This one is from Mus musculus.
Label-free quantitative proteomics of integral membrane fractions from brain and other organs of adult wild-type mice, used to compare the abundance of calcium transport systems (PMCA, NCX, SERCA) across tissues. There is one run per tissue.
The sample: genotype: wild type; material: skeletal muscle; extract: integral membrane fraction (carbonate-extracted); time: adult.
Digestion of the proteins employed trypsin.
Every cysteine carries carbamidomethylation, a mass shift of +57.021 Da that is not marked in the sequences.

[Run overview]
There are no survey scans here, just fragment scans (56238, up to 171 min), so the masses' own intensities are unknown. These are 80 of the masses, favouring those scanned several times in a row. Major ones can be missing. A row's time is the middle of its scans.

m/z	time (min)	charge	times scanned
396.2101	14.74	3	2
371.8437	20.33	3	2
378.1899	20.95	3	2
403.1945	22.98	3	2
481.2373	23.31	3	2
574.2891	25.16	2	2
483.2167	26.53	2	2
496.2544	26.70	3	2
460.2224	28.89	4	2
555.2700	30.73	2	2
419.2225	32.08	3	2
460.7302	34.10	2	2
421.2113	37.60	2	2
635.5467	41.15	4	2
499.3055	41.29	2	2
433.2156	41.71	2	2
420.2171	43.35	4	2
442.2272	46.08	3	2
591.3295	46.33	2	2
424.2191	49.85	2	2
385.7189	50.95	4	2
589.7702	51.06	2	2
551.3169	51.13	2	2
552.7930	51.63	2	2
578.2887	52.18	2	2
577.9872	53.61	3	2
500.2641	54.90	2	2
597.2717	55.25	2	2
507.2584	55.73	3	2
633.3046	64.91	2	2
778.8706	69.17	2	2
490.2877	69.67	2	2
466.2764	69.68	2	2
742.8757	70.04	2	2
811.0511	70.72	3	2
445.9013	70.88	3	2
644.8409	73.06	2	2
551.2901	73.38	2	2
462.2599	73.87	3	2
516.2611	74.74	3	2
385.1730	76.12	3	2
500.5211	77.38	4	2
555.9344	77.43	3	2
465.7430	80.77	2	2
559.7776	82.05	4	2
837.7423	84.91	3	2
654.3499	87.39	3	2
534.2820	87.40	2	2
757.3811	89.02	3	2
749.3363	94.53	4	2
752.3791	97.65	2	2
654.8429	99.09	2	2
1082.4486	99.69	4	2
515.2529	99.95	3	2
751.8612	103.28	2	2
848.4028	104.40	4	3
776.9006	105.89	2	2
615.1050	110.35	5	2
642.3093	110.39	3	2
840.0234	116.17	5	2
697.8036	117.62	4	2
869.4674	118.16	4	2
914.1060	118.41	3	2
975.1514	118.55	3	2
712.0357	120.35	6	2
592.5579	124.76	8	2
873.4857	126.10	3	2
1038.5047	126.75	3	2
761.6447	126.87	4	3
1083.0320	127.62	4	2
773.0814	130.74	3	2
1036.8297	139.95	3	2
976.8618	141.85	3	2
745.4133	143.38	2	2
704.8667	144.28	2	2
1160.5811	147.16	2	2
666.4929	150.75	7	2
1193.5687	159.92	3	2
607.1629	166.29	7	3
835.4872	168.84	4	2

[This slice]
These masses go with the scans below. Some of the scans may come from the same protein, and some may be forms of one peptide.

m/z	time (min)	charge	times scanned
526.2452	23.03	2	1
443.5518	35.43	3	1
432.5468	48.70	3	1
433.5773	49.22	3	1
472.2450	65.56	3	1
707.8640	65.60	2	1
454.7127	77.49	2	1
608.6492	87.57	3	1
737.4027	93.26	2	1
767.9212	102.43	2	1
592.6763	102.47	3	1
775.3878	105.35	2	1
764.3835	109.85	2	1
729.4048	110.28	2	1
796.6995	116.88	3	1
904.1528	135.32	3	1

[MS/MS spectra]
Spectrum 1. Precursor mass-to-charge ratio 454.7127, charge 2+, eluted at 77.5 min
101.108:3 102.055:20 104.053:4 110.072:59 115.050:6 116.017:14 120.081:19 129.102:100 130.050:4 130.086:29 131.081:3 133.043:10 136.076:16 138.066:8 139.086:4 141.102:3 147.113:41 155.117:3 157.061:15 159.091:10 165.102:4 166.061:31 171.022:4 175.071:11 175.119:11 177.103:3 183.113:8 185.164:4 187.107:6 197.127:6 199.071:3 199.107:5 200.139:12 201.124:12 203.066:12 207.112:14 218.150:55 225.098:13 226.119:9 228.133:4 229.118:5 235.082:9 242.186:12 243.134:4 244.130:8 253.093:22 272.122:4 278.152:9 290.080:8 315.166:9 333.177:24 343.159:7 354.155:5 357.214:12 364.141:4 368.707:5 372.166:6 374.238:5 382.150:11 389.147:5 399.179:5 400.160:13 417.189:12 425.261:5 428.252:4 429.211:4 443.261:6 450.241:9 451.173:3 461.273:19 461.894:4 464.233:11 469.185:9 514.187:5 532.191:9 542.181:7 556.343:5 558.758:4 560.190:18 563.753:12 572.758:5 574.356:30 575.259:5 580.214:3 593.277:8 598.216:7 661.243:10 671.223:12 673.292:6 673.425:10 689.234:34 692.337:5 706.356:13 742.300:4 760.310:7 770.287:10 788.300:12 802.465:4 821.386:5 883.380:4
ID: SDLEWMK, probable, 90%
Assigned peaks:
101.108: Imm-K
102.055: Imm-E
104.053: Imm-M
129.102: y1-H2O+
130.086: y1-NH3+
147.113: y1+
159.091: Imm-W
175.071: a2+
203.066: b2+
278.152: y2+
464.233: y3+
575.259: y4-H2O+
593.277: y4+
706.356: y5+
821.386: y6+

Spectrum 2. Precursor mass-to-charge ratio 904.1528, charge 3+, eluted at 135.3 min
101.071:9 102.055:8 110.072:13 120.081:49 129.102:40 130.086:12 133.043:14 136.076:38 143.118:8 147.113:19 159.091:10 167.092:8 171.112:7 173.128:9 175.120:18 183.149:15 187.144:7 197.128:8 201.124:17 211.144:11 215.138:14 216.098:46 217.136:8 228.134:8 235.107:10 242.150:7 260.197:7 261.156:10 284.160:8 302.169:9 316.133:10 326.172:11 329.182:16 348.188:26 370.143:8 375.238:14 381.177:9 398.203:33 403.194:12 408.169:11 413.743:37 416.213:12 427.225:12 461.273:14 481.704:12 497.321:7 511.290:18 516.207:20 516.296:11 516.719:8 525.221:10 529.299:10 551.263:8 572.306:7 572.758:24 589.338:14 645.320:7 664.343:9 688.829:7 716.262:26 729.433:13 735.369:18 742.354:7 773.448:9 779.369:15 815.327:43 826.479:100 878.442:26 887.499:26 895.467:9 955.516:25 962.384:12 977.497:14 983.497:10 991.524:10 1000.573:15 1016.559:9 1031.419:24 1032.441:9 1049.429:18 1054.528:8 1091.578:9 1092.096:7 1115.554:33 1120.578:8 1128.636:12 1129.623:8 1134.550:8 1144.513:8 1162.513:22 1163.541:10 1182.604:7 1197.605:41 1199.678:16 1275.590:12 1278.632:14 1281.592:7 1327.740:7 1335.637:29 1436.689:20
ID: TNISLPLDTPAM[Oxidation]LQAQINALQISNK, secure, 99%
Assigned peaks:
101.071: Imm-Q
129.102: y1-H2O+
130.086: y1-NH3+
147.113: y1+
216.098: b2+
261.156: y2+
316.133: int. PAM[Oxidation]
326.172: int. PLD
329.182: b3+
348.188: y3+
398.203: b4-H2O+
416.213: b4+
461.273: y4+
511.290: b5-H2O+
529.299: b5+
572.306: y5-NH3+
589.338: y5+
773.448: y7+
887.499: y8+
955.516: b9+
977.497: y18-H2O++
1000.573: y9+
1091.578: y20++
1128.636: y10+
1199.678: y11+
1327.740: y12+

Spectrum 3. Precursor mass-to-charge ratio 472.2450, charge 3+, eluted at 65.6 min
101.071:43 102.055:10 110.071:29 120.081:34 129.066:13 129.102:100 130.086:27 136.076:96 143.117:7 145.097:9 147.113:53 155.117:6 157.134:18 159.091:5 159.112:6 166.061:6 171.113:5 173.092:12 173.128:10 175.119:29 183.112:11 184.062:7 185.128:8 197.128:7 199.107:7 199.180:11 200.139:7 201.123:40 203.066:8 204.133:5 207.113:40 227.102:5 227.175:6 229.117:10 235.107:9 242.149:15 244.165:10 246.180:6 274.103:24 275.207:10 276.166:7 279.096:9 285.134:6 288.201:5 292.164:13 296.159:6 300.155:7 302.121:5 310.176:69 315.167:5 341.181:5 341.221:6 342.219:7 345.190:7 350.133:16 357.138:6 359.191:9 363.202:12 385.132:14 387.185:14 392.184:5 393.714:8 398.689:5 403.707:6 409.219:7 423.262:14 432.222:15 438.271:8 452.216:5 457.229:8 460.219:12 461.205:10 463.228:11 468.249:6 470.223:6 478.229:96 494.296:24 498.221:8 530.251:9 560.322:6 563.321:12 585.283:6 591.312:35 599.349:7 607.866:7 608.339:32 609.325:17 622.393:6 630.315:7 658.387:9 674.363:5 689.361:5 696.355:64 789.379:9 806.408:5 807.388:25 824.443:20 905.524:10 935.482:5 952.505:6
ID: KAYDLQSDAIYK, secure, 99%
Assigned peaks:
101.071: Imm-Q
129.102: y1-H2O+
130.086: y1-NH3+
136.076: Imm-Y
147.113: y1+
183.112: b2-NH3+
200.139: b2+
274.103: int. SDA
292.164: y2-H2O+
296.159: b5++
300.155: int. DAI
310.176: y2+
345.190: b3-H2O+
350.133: int. AYD
363.202: b3+
387.185: int. SDAI
392.184: int. YDL
403.707: b7++
423.262: y3+
452.216: b8-H2O++
460.219: b4-H2O+
461.205: b4-NH3+
478.229: b4+
494.296: y4+
563.321: a5+
591.312: b5+
609.325: y5+
696.355: y6+
789.379: b7-NH3+
806.408: b7+
807.388: y7-NH3+

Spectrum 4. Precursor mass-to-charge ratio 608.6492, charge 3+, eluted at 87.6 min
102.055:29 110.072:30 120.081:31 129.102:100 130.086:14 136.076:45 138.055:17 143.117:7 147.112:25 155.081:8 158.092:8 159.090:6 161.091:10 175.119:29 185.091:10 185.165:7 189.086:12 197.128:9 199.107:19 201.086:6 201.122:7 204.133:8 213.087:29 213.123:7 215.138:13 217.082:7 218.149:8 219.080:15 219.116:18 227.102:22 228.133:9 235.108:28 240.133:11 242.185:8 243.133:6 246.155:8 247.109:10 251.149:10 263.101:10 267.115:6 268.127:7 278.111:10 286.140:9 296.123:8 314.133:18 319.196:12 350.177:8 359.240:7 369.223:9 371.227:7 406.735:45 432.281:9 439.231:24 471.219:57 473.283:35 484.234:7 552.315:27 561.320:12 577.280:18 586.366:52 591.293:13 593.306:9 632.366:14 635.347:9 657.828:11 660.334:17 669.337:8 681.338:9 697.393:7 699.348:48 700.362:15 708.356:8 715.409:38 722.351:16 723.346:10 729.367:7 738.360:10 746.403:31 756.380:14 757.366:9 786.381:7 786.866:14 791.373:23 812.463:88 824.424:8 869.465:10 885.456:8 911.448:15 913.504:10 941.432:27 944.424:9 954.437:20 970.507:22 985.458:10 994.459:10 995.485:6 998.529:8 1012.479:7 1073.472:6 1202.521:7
ID: TSIHIM[Oxidation]PDTPEINLAR, secure, 99%
Assigned peaks:
102.055: Imm-E
110.072: Imm-H
158.092: y1-NH3+
161.091: a2+
175.119: y1+
189.086: b2+
246.155: y2+
296.123: int. PDT-H2O
314.133: int. PDT
350.177: b6++
359.240: y3+
406.735: y7++
439.231: b4+
473.283: y4+
552.315: b5+
586.366: y5+
635.347: b6-CH4SO+
681.338: b6-H2O+
697.393: y6-H2O+
699.348: b6+
715.409: y6+
812.463: y7+
913.504: y8+
994.459: b9-H2O+
1012.479: b9+

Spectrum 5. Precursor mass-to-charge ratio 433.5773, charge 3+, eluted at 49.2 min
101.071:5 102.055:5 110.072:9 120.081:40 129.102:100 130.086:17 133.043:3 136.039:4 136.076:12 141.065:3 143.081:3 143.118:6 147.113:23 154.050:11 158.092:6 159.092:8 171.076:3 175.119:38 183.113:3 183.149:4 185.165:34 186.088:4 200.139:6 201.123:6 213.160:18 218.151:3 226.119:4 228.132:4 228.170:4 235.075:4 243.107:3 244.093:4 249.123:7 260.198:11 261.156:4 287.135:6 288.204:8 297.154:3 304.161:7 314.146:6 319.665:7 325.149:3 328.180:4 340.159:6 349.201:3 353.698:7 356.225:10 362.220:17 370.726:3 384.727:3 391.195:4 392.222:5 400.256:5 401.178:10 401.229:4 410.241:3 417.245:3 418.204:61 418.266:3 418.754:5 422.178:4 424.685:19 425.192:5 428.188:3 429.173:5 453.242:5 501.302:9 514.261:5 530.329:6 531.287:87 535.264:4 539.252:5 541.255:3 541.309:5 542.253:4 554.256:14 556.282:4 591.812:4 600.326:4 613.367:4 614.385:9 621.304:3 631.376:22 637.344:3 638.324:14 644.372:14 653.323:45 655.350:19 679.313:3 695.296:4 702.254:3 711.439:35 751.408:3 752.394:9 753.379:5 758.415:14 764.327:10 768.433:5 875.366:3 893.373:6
ID: VKNAQNLLNER, secure, 99%
Assigned peaks:
101.071: Imm-Q
102.055: Imm-E
158.092: y1-NH3+
175.119: y1+
228.170: b2+
287.135: y2-NH3+
304.161: y2+
314.146: int. NAQ
319.665: b6-NH3++
328.180: b6++
401.178: y3-NH3+
418.204: y3+
428.188: int. NAQN
514.261: y4-NH3+
531.287: y4+
541.309: b5+
591.812: y10-NH3++
600.326: y10++
637.344: b6-H2O+
638.324: b6-NH3+
644.372: y5+
655.350: b6+
751.408: b7-NH3+
758.415: y6+
768.433: b7+

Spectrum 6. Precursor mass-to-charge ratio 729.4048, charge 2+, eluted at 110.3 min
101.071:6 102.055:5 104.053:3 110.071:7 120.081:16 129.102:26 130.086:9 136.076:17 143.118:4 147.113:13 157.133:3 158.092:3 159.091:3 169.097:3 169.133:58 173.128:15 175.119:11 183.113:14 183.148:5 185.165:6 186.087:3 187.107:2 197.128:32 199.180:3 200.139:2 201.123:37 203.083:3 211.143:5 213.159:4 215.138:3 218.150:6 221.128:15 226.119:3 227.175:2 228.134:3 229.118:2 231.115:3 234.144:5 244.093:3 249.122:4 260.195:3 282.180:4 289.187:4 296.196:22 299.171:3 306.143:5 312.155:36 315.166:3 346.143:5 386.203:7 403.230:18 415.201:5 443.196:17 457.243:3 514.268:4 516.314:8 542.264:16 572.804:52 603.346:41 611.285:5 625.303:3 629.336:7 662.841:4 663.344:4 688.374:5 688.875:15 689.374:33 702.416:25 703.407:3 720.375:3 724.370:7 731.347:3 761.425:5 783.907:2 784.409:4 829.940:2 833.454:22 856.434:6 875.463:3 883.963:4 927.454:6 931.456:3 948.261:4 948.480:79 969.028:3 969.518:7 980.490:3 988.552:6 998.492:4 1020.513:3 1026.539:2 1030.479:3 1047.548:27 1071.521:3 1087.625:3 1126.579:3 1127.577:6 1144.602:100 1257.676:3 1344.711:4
ID: ISIPVDMVSINAAK, secure, 99%
Assigned peaks:
104.053: Imm-M
129.102: y1-H2O+
130.086: y1-NH3+
147.113: y1+
158.092: int. NA-CO
169.097: int. VS-H2O
169.133: int. PV-CO
173.128: a2+
183.113: b2-H2O+
183.148: int. IP-CO
186.087: int. NA
187.107: int. VS
197.128: int. PV
200.139: y2-H2O+
201.123: b2+
211.143: int. IP
218.150: y2+
228.134: int. IN
231.115: int. MV
289.187: y3+
296.196: b3-H2O+
299.171: int. INA
312.155: int. PVD
315.166: int. SIN
346.143: int. VDM
386.203: y4-NH3+
403.230: y4+
443.196: int. PVDM
516.314: y5+
542.264: int. PVDMV
572.804: y11++
603.346: y6+
702.416: y7+
833.454: y8+
931.456: y9-NH3+
948.480: y9+
1047.548: y10+
1127.577: y11-NH3+
1144.602: y11+
1257.676: y12+
1344.711: y13+

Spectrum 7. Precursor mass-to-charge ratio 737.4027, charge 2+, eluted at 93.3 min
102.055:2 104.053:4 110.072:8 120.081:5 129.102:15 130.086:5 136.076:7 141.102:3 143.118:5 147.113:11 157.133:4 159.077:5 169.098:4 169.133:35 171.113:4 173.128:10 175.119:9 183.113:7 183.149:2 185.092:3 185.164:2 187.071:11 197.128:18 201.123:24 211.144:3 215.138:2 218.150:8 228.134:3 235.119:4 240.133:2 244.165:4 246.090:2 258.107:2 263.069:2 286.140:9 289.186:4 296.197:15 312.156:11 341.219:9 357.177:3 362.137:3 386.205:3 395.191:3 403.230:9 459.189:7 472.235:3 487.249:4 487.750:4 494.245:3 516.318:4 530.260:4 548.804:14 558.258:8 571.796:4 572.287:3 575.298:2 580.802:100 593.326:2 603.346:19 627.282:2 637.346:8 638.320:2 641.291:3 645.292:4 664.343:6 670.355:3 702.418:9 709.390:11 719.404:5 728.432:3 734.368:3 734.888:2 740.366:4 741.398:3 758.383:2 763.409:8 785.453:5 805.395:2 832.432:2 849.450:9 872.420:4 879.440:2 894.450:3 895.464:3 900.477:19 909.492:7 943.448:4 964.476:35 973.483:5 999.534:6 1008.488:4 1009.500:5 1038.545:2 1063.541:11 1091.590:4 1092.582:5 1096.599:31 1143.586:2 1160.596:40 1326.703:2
Relative to scan 6, this peptide measures about 16.00 Da heavier. Recurring here: scan 6's b2+, y1+, y2+, y3+, y4+, y5+, y6+ and y7+. Moved by the same mass, divided by the ion's charge: scan 6's y8+ to 849.450, y9+ to 964.476, y10+ to 1063.541, y11+ to 1160.596, y11++ to 580.802.
ID: ISIPVDM[Oxidation]VSINAAK, secure, 99%
Assigned peaks:
104.053: Imm-M
129.102: y1-H2O+
130.086: y1-NH3+
147.113: y1+
169.133: int. PV-CO
173.128: a2+
183.113: b2-H2O+
183.149: int. IP-CO
197.128: int. PV
201.123: b2+
211.144: int. IP
218.150: y2+
228.134: int. IN
263.069: int. DM[Oxidation]
289.186: y3+
296.197: b3-H2O+
312.156: int. PVD
362.137: int. VDM[Oxidation]
386.205: y4-NH3+
403.230: y4+
459.189: int. PVDM[Oxidation]
516.318: y5+
548.804: y11-CH4SO++
558.258: int. PVDM[Oxidation]V
571.796: y11-H2O++
572.287: y11-NH3++
580.802: y11++
603.346: y6+
637.346: y12++
645.292: int. PVDM[Oxidation]VS
702.418: y7+
785.453: y8-CH4SO+
849.450: y8+
900.477: y9-CH4SO+
964.476: y9+
1063.541: y10+
1096.599: y11-CH4SO+
1160.596: y11+

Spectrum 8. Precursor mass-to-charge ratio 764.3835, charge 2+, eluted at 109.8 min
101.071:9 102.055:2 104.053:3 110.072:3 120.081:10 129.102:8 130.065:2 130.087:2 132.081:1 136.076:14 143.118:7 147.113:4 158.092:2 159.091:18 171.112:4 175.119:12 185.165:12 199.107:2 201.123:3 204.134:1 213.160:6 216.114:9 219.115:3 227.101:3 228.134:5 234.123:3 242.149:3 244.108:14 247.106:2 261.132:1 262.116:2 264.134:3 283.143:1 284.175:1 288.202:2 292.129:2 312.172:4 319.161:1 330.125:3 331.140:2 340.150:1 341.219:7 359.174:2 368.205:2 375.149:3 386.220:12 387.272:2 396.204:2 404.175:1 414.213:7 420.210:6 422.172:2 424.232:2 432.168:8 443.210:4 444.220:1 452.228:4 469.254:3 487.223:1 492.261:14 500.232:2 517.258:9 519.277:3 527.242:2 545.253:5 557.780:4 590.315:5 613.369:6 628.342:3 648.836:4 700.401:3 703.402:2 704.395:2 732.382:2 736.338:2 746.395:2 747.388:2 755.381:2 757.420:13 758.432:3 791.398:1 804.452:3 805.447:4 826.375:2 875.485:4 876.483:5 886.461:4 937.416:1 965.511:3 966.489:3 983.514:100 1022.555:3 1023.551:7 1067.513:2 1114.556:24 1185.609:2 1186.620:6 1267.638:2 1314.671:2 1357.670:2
ID: GIGWMPEGSPEVLR, secure, 99%
Assigned peaks:
102.055: Imm-E
104.053: Imm-M
143.118: a2+
158.092: y1-NH3+
159.091: Imm-W
171.112: b2+
175.119: y1+
199.107: int. PE-CO
216.114: int. GW-CO
227.101: int. PE
228.134: b3+
244.108: int. GW
288.202: y2+
375.149: int. GWM
386.220: a4+
387.272: y3+
396.204: b4-H2O+
414.213: b4+
492.261: y9++
517.258: a5+
527.242: b5-H2O+
545.253: b5+
557.780: y10++
613.369: y5+
700.401: y6+
755.381: parent-H2O++
757.420: y7+
886.461: y8+
965.511: y9-H2O+
966.489: y9-NH3+
983.514: y9+
1114.556: y10+
Probable co-eluting peptide: VIQYFATIAVTGDK (2+, m/z 763.42): y1+ 147.113, b2+ 213.160, y3+ 319.161, b3+ 341.219, y4+ 420.210, y5+ 519.277, y6+ 590.315, y7+ 703.402, y9+ 875.485, y10+ 1022.555, y11+ 1185.609

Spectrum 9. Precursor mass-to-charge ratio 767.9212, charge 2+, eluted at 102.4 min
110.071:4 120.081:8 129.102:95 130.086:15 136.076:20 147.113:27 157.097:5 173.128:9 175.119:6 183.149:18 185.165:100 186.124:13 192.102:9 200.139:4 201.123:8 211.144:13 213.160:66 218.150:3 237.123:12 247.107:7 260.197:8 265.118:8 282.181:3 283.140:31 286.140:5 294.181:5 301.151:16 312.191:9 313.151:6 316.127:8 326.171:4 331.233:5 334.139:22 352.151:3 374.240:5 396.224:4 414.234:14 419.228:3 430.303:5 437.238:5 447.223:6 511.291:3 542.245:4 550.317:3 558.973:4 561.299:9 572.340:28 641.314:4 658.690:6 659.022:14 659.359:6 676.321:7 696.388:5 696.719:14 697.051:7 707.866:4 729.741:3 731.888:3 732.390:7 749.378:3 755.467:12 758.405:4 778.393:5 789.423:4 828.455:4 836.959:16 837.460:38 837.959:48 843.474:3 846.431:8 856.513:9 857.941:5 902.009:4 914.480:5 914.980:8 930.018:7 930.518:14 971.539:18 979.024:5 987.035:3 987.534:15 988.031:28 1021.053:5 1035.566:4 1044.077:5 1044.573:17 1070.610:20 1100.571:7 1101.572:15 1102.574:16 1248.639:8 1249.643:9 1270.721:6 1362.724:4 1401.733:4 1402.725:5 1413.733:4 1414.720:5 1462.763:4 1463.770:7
ID: YTSIVDTPEVVLAK, secure, 99%
Assigned peaks:
129.102: y1-H2O+
130.086: y1-NH3+
136.076: Imm-Y
147.113: y1+
200.139: y2-H2O+
201.123: y2-NH3+
218.150: y2+
237.123: a2+
247.107: b2-H2O+
265.118: b2+
331.233: y3+
334.139: b3-H2O+
352.151: b3+
430.303: y4+
447.223: b4-H2O+
755.467: y7+
856.513: y8+
971.539: y9+
1070.610: y10+
1270.721: y12+

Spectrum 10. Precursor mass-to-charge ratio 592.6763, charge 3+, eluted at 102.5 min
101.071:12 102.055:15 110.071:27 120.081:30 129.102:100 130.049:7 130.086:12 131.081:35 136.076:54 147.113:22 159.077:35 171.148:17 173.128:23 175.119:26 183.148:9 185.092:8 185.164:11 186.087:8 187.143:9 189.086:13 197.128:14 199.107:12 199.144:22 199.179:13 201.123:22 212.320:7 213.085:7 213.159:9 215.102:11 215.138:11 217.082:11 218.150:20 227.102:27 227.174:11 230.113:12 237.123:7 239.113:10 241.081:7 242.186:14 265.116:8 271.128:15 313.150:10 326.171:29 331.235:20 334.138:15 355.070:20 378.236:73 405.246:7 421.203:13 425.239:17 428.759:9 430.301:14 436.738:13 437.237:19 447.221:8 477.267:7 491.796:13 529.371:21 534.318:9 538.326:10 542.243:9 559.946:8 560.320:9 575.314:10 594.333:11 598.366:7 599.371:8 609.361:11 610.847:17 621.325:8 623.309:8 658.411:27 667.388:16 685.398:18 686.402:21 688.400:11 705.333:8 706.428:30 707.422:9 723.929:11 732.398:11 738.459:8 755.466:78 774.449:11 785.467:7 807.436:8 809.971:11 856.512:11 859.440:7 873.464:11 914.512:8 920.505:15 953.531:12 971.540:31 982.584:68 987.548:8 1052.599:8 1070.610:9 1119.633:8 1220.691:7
Compared with scan 9, this peptide measures about 241.18 Da heavier. The peaks in common include scan 9's y1+, y2+, y3+, y4+, y7+, y8+, y9+ and y10+.
ID: LKYTSIVDTPEVVLAK, secure, 99%
Assigned peaks:
102.055: Imm-E
129.102: y1-H2O+
130.086: y1-NH3+
136.076: Imm-Y
147.113: y1+
201.123: y2-NH3+
218.150: y2+
242.186: b2+
326.171: int. PEV
331.235: y3+
378.236: y7++
405.246: b3+
425.239: int. PEVV
428.759: y8++
430.301: y4+
477.267: y9-H2O++
529.371: y5+
538.326: int. PEVVL
575.314: b5-H2O+
609.361: int. PEVVLA
658.411: y6+
688.400: b6-H2O+
755.466: y7+
856.512: y8+
920.505: b8+
953.531: y9-H2O+
971.540: y9+
1052.599: y10-H2O+
1070.610: y10+

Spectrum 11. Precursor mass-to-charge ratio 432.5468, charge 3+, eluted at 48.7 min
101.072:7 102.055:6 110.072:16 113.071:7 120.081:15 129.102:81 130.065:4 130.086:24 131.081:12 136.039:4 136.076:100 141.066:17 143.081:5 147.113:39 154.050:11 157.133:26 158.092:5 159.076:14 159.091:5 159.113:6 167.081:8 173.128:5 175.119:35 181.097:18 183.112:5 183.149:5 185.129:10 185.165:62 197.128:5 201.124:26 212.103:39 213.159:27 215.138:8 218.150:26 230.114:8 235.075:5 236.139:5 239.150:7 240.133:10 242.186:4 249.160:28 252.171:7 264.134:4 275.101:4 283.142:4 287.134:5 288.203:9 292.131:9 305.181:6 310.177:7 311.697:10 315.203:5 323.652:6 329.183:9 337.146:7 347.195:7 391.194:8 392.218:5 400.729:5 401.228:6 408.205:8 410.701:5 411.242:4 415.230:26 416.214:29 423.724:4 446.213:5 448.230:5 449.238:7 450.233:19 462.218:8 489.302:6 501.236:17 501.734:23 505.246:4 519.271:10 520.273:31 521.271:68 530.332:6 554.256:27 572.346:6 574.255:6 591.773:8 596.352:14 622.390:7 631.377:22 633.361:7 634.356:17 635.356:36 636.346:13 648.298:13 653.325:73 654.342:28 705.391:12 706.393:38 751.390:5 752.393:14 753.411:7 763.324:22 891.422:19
ID: LYQKDWDEAK, secure, 99%
Assigned peaks:
101.072: Imm-Q
102.055: Imm-E
129.102: y1-H2O+
130.086: y1-NH3+
136.076: Imm-Y
147.113: y1+
159.091: Imm-W
201.124: y2-NH3+
218.150: y2+
249.160: a2+
329.183: y3-H2O+
347.195: y3+
446.213: y7++
462.218: y4+
501.236: y8-H2O++
501.734: y8-NH3++
591.773: y9++
648.298: y5+
763.324: y6+
891.422: y7+

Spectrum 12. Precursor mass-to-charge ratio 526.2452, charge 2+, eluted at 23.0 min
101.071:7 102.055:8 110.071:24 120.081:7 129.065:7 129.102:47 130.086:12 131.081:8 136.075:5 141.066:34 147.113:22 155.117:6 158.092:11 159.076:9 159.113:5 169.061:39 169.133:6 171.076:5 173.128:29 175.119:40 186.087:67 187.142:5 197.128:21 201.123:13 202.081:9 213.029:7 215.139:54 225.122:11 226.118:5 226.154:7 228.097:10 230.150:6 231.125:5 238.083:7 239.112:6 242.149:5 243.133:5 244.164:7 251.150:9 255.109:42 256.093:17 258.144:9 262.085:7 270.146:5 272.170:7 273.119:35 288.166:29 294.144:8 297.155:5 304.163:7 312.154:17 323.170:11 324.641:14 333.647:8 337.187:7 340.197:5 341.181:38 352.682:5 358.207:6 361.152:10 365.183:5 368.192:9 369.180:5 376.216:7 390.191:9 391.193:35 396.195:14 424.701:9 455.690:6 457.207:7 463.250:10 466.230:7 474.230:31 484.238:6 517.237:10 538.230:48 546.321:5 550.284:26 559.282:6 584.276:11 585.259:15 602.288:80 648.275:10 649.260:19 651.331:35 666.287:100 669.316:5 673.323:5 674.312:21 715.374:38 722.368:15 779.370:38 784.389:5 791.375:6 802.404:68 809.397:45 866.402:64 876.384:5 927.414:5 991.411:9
ID: ANSLQM[Oxidation]SER, secure, 99%
Assigned peaks:
101.071: Imm-Q
102.055: Imm-E
158.092: a2+
169.061: b2-NH3+
175.119: y1+
186.087: b2+
255.109: b3-H2O+
256.093: b3-NH3+
273.119: b3+
304.163: y2+
324.641: y5-H2O++
333.647: y5++
368.192: b4-H2O+
369.180: b4-NH3+
390.191: y6++
391.193: y3+
424.701: y7-H2O++
474.230: y4-CH4SO+
517.237: parent-H2O++
538.230: y4+
602.288: y5-CH4SO+
648.275: y5-H2O+
649.260: y5-NH3+
666.287: y5+
715.374: y6-CH4SO+
779.370: y6+
802.404: y7-CH4SO+
866.402: y7+

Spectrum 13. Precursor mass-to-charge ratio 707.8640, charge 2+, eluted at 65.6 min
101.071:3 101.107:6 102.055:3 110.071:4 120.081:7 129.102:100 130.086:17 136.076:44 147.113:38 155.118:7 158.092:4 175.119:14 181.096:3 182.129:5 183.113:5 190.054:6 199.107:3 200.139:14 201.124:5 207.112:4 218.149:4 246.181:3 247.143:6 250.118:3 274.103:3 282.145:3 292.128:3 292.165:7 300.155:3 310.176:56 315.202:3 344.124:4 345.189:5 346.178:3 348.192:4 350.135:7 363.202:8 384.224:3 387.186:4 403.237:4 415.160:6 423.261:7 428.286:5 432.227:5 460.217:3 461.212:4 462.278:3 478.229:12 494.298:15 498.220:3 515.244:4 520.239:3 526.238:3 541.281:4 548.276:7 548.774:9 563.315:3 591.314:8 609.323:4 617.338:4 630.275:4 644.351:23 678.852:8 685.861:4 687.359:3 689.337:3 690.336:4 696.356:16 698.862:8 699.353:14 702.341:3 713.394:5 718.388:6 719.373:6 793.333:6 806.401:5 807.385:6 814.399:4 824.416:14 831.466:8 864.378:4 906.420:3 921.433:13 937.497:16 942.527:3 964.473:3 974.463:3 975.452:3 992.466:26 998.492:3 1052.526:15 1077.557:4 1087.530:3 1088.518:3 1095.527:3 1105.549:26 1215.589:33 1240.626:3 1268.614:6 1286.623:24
Same neutral mass as scan 3, at another charge and at about the same time. Recurring here: that scan's b5+, b7+, y1+, y2+, y3+, y4+, y5+ and y6+.
ID: KAYDLQSDAIYK, secure, 99%
Assigned peaks:
101.071: Imm-Q
101.107: a1+
129.102: y1-H2O+
130.086: y1-NH3+
136.076: Imm-Y
147.113: y1+
182.129: b2-H2O+
183.113: b2-NH3+
200.139: b2+
274.103: int. SDA
292.165: y2-H2O+
300.155: int. DAI
310.176: y2+
345.189: b3-H2O+
346.178: b3-NH3+
348.192: int. AIY
350.135: int. AYD
363.202: b3+
387.186: int. SDAI
423.261: y3+
460.217: b4-H2O+
478.229: b4+
494.298: y4+
520.239: int. YDLQ
563.315: a5+
591.314: b5+
609.323: y5+
696.356: y6+
698.862: parent-H2O++
699.353: parent-NH3++
702.341: b6-NH3+
719.373: b6+
806.401: b7+
807.385: y7-NH3+
824.416: y7+
921.433: b8+
937.497: y8+
964.473: a9+
974.463: b9-H2O+
992.466: b9+
1052.526: y9+
1077.557: a10+
1087.530: b10-H2O+
1088.518: b10-NH3+
1105.549: b10+
1215.589: y10+
1240.626: a11+
1268.614: b11+
1286.623: y11+

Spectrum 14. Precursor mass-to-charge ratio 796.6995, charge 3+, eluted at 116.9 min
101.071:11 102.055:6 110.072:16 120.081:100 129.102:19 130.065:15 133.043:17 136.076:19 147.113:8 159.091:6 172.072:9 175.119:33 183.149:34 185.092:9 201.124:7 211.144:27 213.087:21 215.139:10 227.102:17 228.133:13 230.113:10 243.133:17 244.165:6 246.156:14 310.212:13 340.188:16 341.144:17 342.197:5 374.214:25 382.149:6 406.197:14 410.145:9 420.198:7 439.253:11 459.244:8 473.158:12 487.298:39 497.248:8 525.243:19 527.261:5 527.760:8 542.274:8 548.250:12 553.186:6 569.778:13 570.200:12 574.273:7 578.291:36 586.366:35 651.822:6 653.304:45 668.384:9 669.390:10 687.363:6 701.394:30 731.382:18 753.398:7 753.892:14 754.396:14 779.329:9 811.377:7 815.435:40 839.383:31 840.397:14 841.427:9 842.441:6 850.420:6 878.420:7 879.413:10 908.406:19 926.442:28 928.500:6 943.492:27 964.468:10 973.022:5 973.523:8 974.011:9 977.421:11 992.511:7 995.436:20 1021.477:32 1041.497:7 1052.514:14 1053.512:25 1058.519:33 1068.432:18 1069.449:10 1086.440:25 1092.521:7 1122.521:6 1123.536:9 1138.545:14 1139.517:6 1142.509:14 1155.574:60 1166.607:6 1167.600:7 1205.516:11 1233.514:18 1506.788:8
ID: [Gln->pyro-Glu]-QYLHQWSCFPDQNDVIQAR, secure, 99%
Assigned peaks:
101.071: Imm-Q
110.072: Imm-H
120.081: Imm-F
133.043: Imm-C(cam)
136.076: Imm-Y
159.091: Imm-W
175.119: y1+
185.092: int. PD-CO
213.087: int. PD
246.156: y2+
341.144: int. PDQ
342.197: y6-H2O++
374.214: y3+
420.198: b6++
487.298: y4+
497.248: a4+
525.243: b4+
542.274: int. YLHQ
569.778: y10-NH3++
578.291: y10++
586.366: y5+
651.822: y11++
653.304: b5+
701.394: y6+
815.435: y7+
839.383: b6+
908.406: b7-H2O+
943.492: y8+
1041.497: y9-NH3+
1058.519: y9+
1068.432: b8-H2O+
1086.440: b8+
1138.545: y10-NH3+
1155.574: y10+
1205.516: a9+
1233.514: b9+

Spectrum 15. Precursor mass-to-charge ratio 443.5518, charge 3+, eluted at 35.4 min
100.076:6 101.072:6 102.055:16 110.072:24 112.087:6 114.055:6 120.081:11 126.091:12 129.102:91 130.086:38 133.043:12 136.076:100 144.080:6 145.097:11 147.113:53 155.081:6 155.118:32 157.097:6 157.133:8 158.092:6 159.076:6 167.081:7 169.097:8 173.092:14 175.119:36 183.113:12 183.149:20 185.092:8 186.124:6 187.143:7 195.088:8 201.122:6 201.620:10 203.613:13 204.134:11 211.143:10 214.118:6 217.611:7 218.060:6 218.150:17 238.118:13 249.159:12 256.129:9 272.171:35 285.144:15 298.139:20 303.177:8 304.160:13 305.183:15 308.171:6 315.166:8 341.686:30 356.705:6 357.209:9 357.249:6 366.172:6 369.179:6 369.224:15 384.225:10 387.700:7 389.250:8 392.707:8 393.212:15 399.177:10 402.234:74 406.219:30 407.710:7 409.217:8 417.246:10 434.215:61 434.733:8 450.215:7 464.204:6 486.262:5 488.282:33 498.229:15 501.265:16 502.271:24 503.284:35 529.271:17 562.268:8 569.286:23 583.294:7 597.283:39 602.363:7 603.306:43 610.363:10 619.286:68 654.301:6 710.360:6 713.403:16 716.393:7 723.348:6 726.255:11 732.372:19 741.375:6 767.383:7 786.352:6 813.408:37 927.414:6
ID: [Gln->pyro-Glu]-QKGHYIGCPSAK, secure, 99%
Assigned peaks:
101.072: Imm-Q
110.072: Imm-H
129.102: y1-H2O+
130.086: y1-NH3+
133.043: Imm-C(cam)
136.076: Imm-Y
147.113: y1+
201.122: y2-NH3+
201.620: y4++
217.611: b4++
218.150: y2+
238.118: int. PSA-H2O
256.129: int. PSA
305.183: y3+
384.225: y4-H2O+
402.234: y4+
406.219: a4+
434.215: b4+
464.204: b8++
562.268: y5+
569.286: a5+
597.283: b5+
619.286: y6+
710.360: b6+
732.372: y7+
767.383: b7+
927.414: b8+

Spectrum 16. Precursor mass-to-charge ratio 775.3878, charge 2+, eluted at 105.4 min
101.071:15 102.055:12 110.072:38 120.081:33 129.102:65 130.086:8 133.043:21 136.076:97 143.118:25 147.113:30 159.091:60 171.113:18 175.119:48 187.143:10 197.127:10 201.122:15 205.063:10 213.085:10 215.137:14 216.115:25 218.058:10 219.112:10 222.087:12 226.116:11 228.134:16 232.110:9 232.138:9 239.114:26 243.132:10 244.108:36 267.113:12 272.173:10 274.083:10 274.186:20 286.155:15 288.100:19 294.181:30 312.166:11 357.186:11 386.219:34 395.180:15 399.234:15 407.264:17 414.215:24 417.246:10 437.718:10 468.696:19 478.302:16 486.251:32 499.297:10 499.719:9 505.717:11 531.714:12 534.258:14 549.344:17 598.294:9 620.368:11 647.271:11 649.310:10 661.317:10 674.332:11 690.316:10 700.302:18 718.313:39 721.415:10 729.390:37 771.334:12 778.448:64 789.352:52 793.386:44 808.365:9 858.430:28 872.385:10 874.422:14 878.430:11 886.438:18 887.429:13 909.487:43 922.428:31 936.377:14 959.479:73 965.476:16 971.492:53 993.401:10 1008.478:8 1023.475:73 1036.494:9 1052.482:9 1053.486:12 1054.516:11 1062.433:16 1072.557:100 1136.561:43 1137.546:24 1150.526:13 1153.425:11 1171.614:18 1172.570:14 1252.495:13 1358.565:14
ID: GIGWLTEGSVEVM[Oxidation]R, secure, 99%
Assigned peaks:
102.055: Imm-E
143.118: a2+
159.091: Imm-W
171.113: b2+
175.119: y1+
228.134: b3+
386.219: a4+
414.215: b4+
729.390: y7-CH4SO+
793.386: y7+
858.430: y8-CH4SO+
922.428: y8+
959.479: y9-CH4SO+
1023.475: y9+
1072.557: y10-CH4SO+
1136.561: y10+
Probable co-eluting peptide: THSYGTAAM[Oxidation]GCVYMGTAAALFK (3+, m/z 775.36): y1+ 147.113, b2+ 239.114, y2+ 294.181, y3+ 407.264, y4+ 478.302, b7+ 718.313, y8+ 778.448, b8+ 789.352, y9+ 909.487, b10+ 993.401, y11+ 1171.614

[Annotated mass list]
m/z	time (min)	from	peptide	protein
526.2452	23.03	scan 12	ANSLQM[Oxidation]SER	Neb
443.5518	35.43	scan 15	[Gln->pyro-Glu]-QKGHYIGCPSAK	Neb
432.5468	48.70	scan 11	LYQKDWDEAK	Neb
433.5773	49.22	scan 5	VKNAQNLLNER	Neb
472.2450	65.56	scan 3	KAYDLQSDAIYK	Neb
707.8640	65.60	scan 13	KAYDLQSDAIYK	Neb
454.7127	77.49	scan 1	SDLEWMK	Neb
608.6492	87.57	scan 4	TSIHIM[Oxidation]PDTPEINLAR	Neb
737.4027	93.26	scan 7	ISIPVDM[Oxidation]VSINAAK	Neb
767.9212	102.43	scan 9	YTSIVDTPEVVLAK	Neb
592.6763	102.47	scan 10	LKYTSIVDTPEVVLAK	Neb
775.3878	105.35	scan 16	GIGWLTEGSVEVM[Oxidation]R	Neb
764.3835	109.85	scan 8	GIGWMPEGSPEVLR	Neb
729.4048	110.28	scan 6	ISIPVDMVSINAAK	Neb
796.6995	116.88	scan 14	[Gln->pyro-Glu]-QYLHQWSCFPDQNDVIQAR	Neb
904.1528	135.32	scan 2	TNISLPLDTPAM[Oxidation]LQAQINALQISNK	Neb

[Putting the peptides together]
- Scans 1, 2, 3, 4, 5, 6, 7, 8, 9, 10, 11, 12, 13, 14, 15 and 16: 14 peptides of Nebulin (Neb, A0A571BF58). These scans cover residues 4166-4174, 4185-4219, 4353-4384, 4497-4508, 4539-4552, 4565-4595, 4603-4616, 4636-4651 and 4671-4686 of its 7523 residues.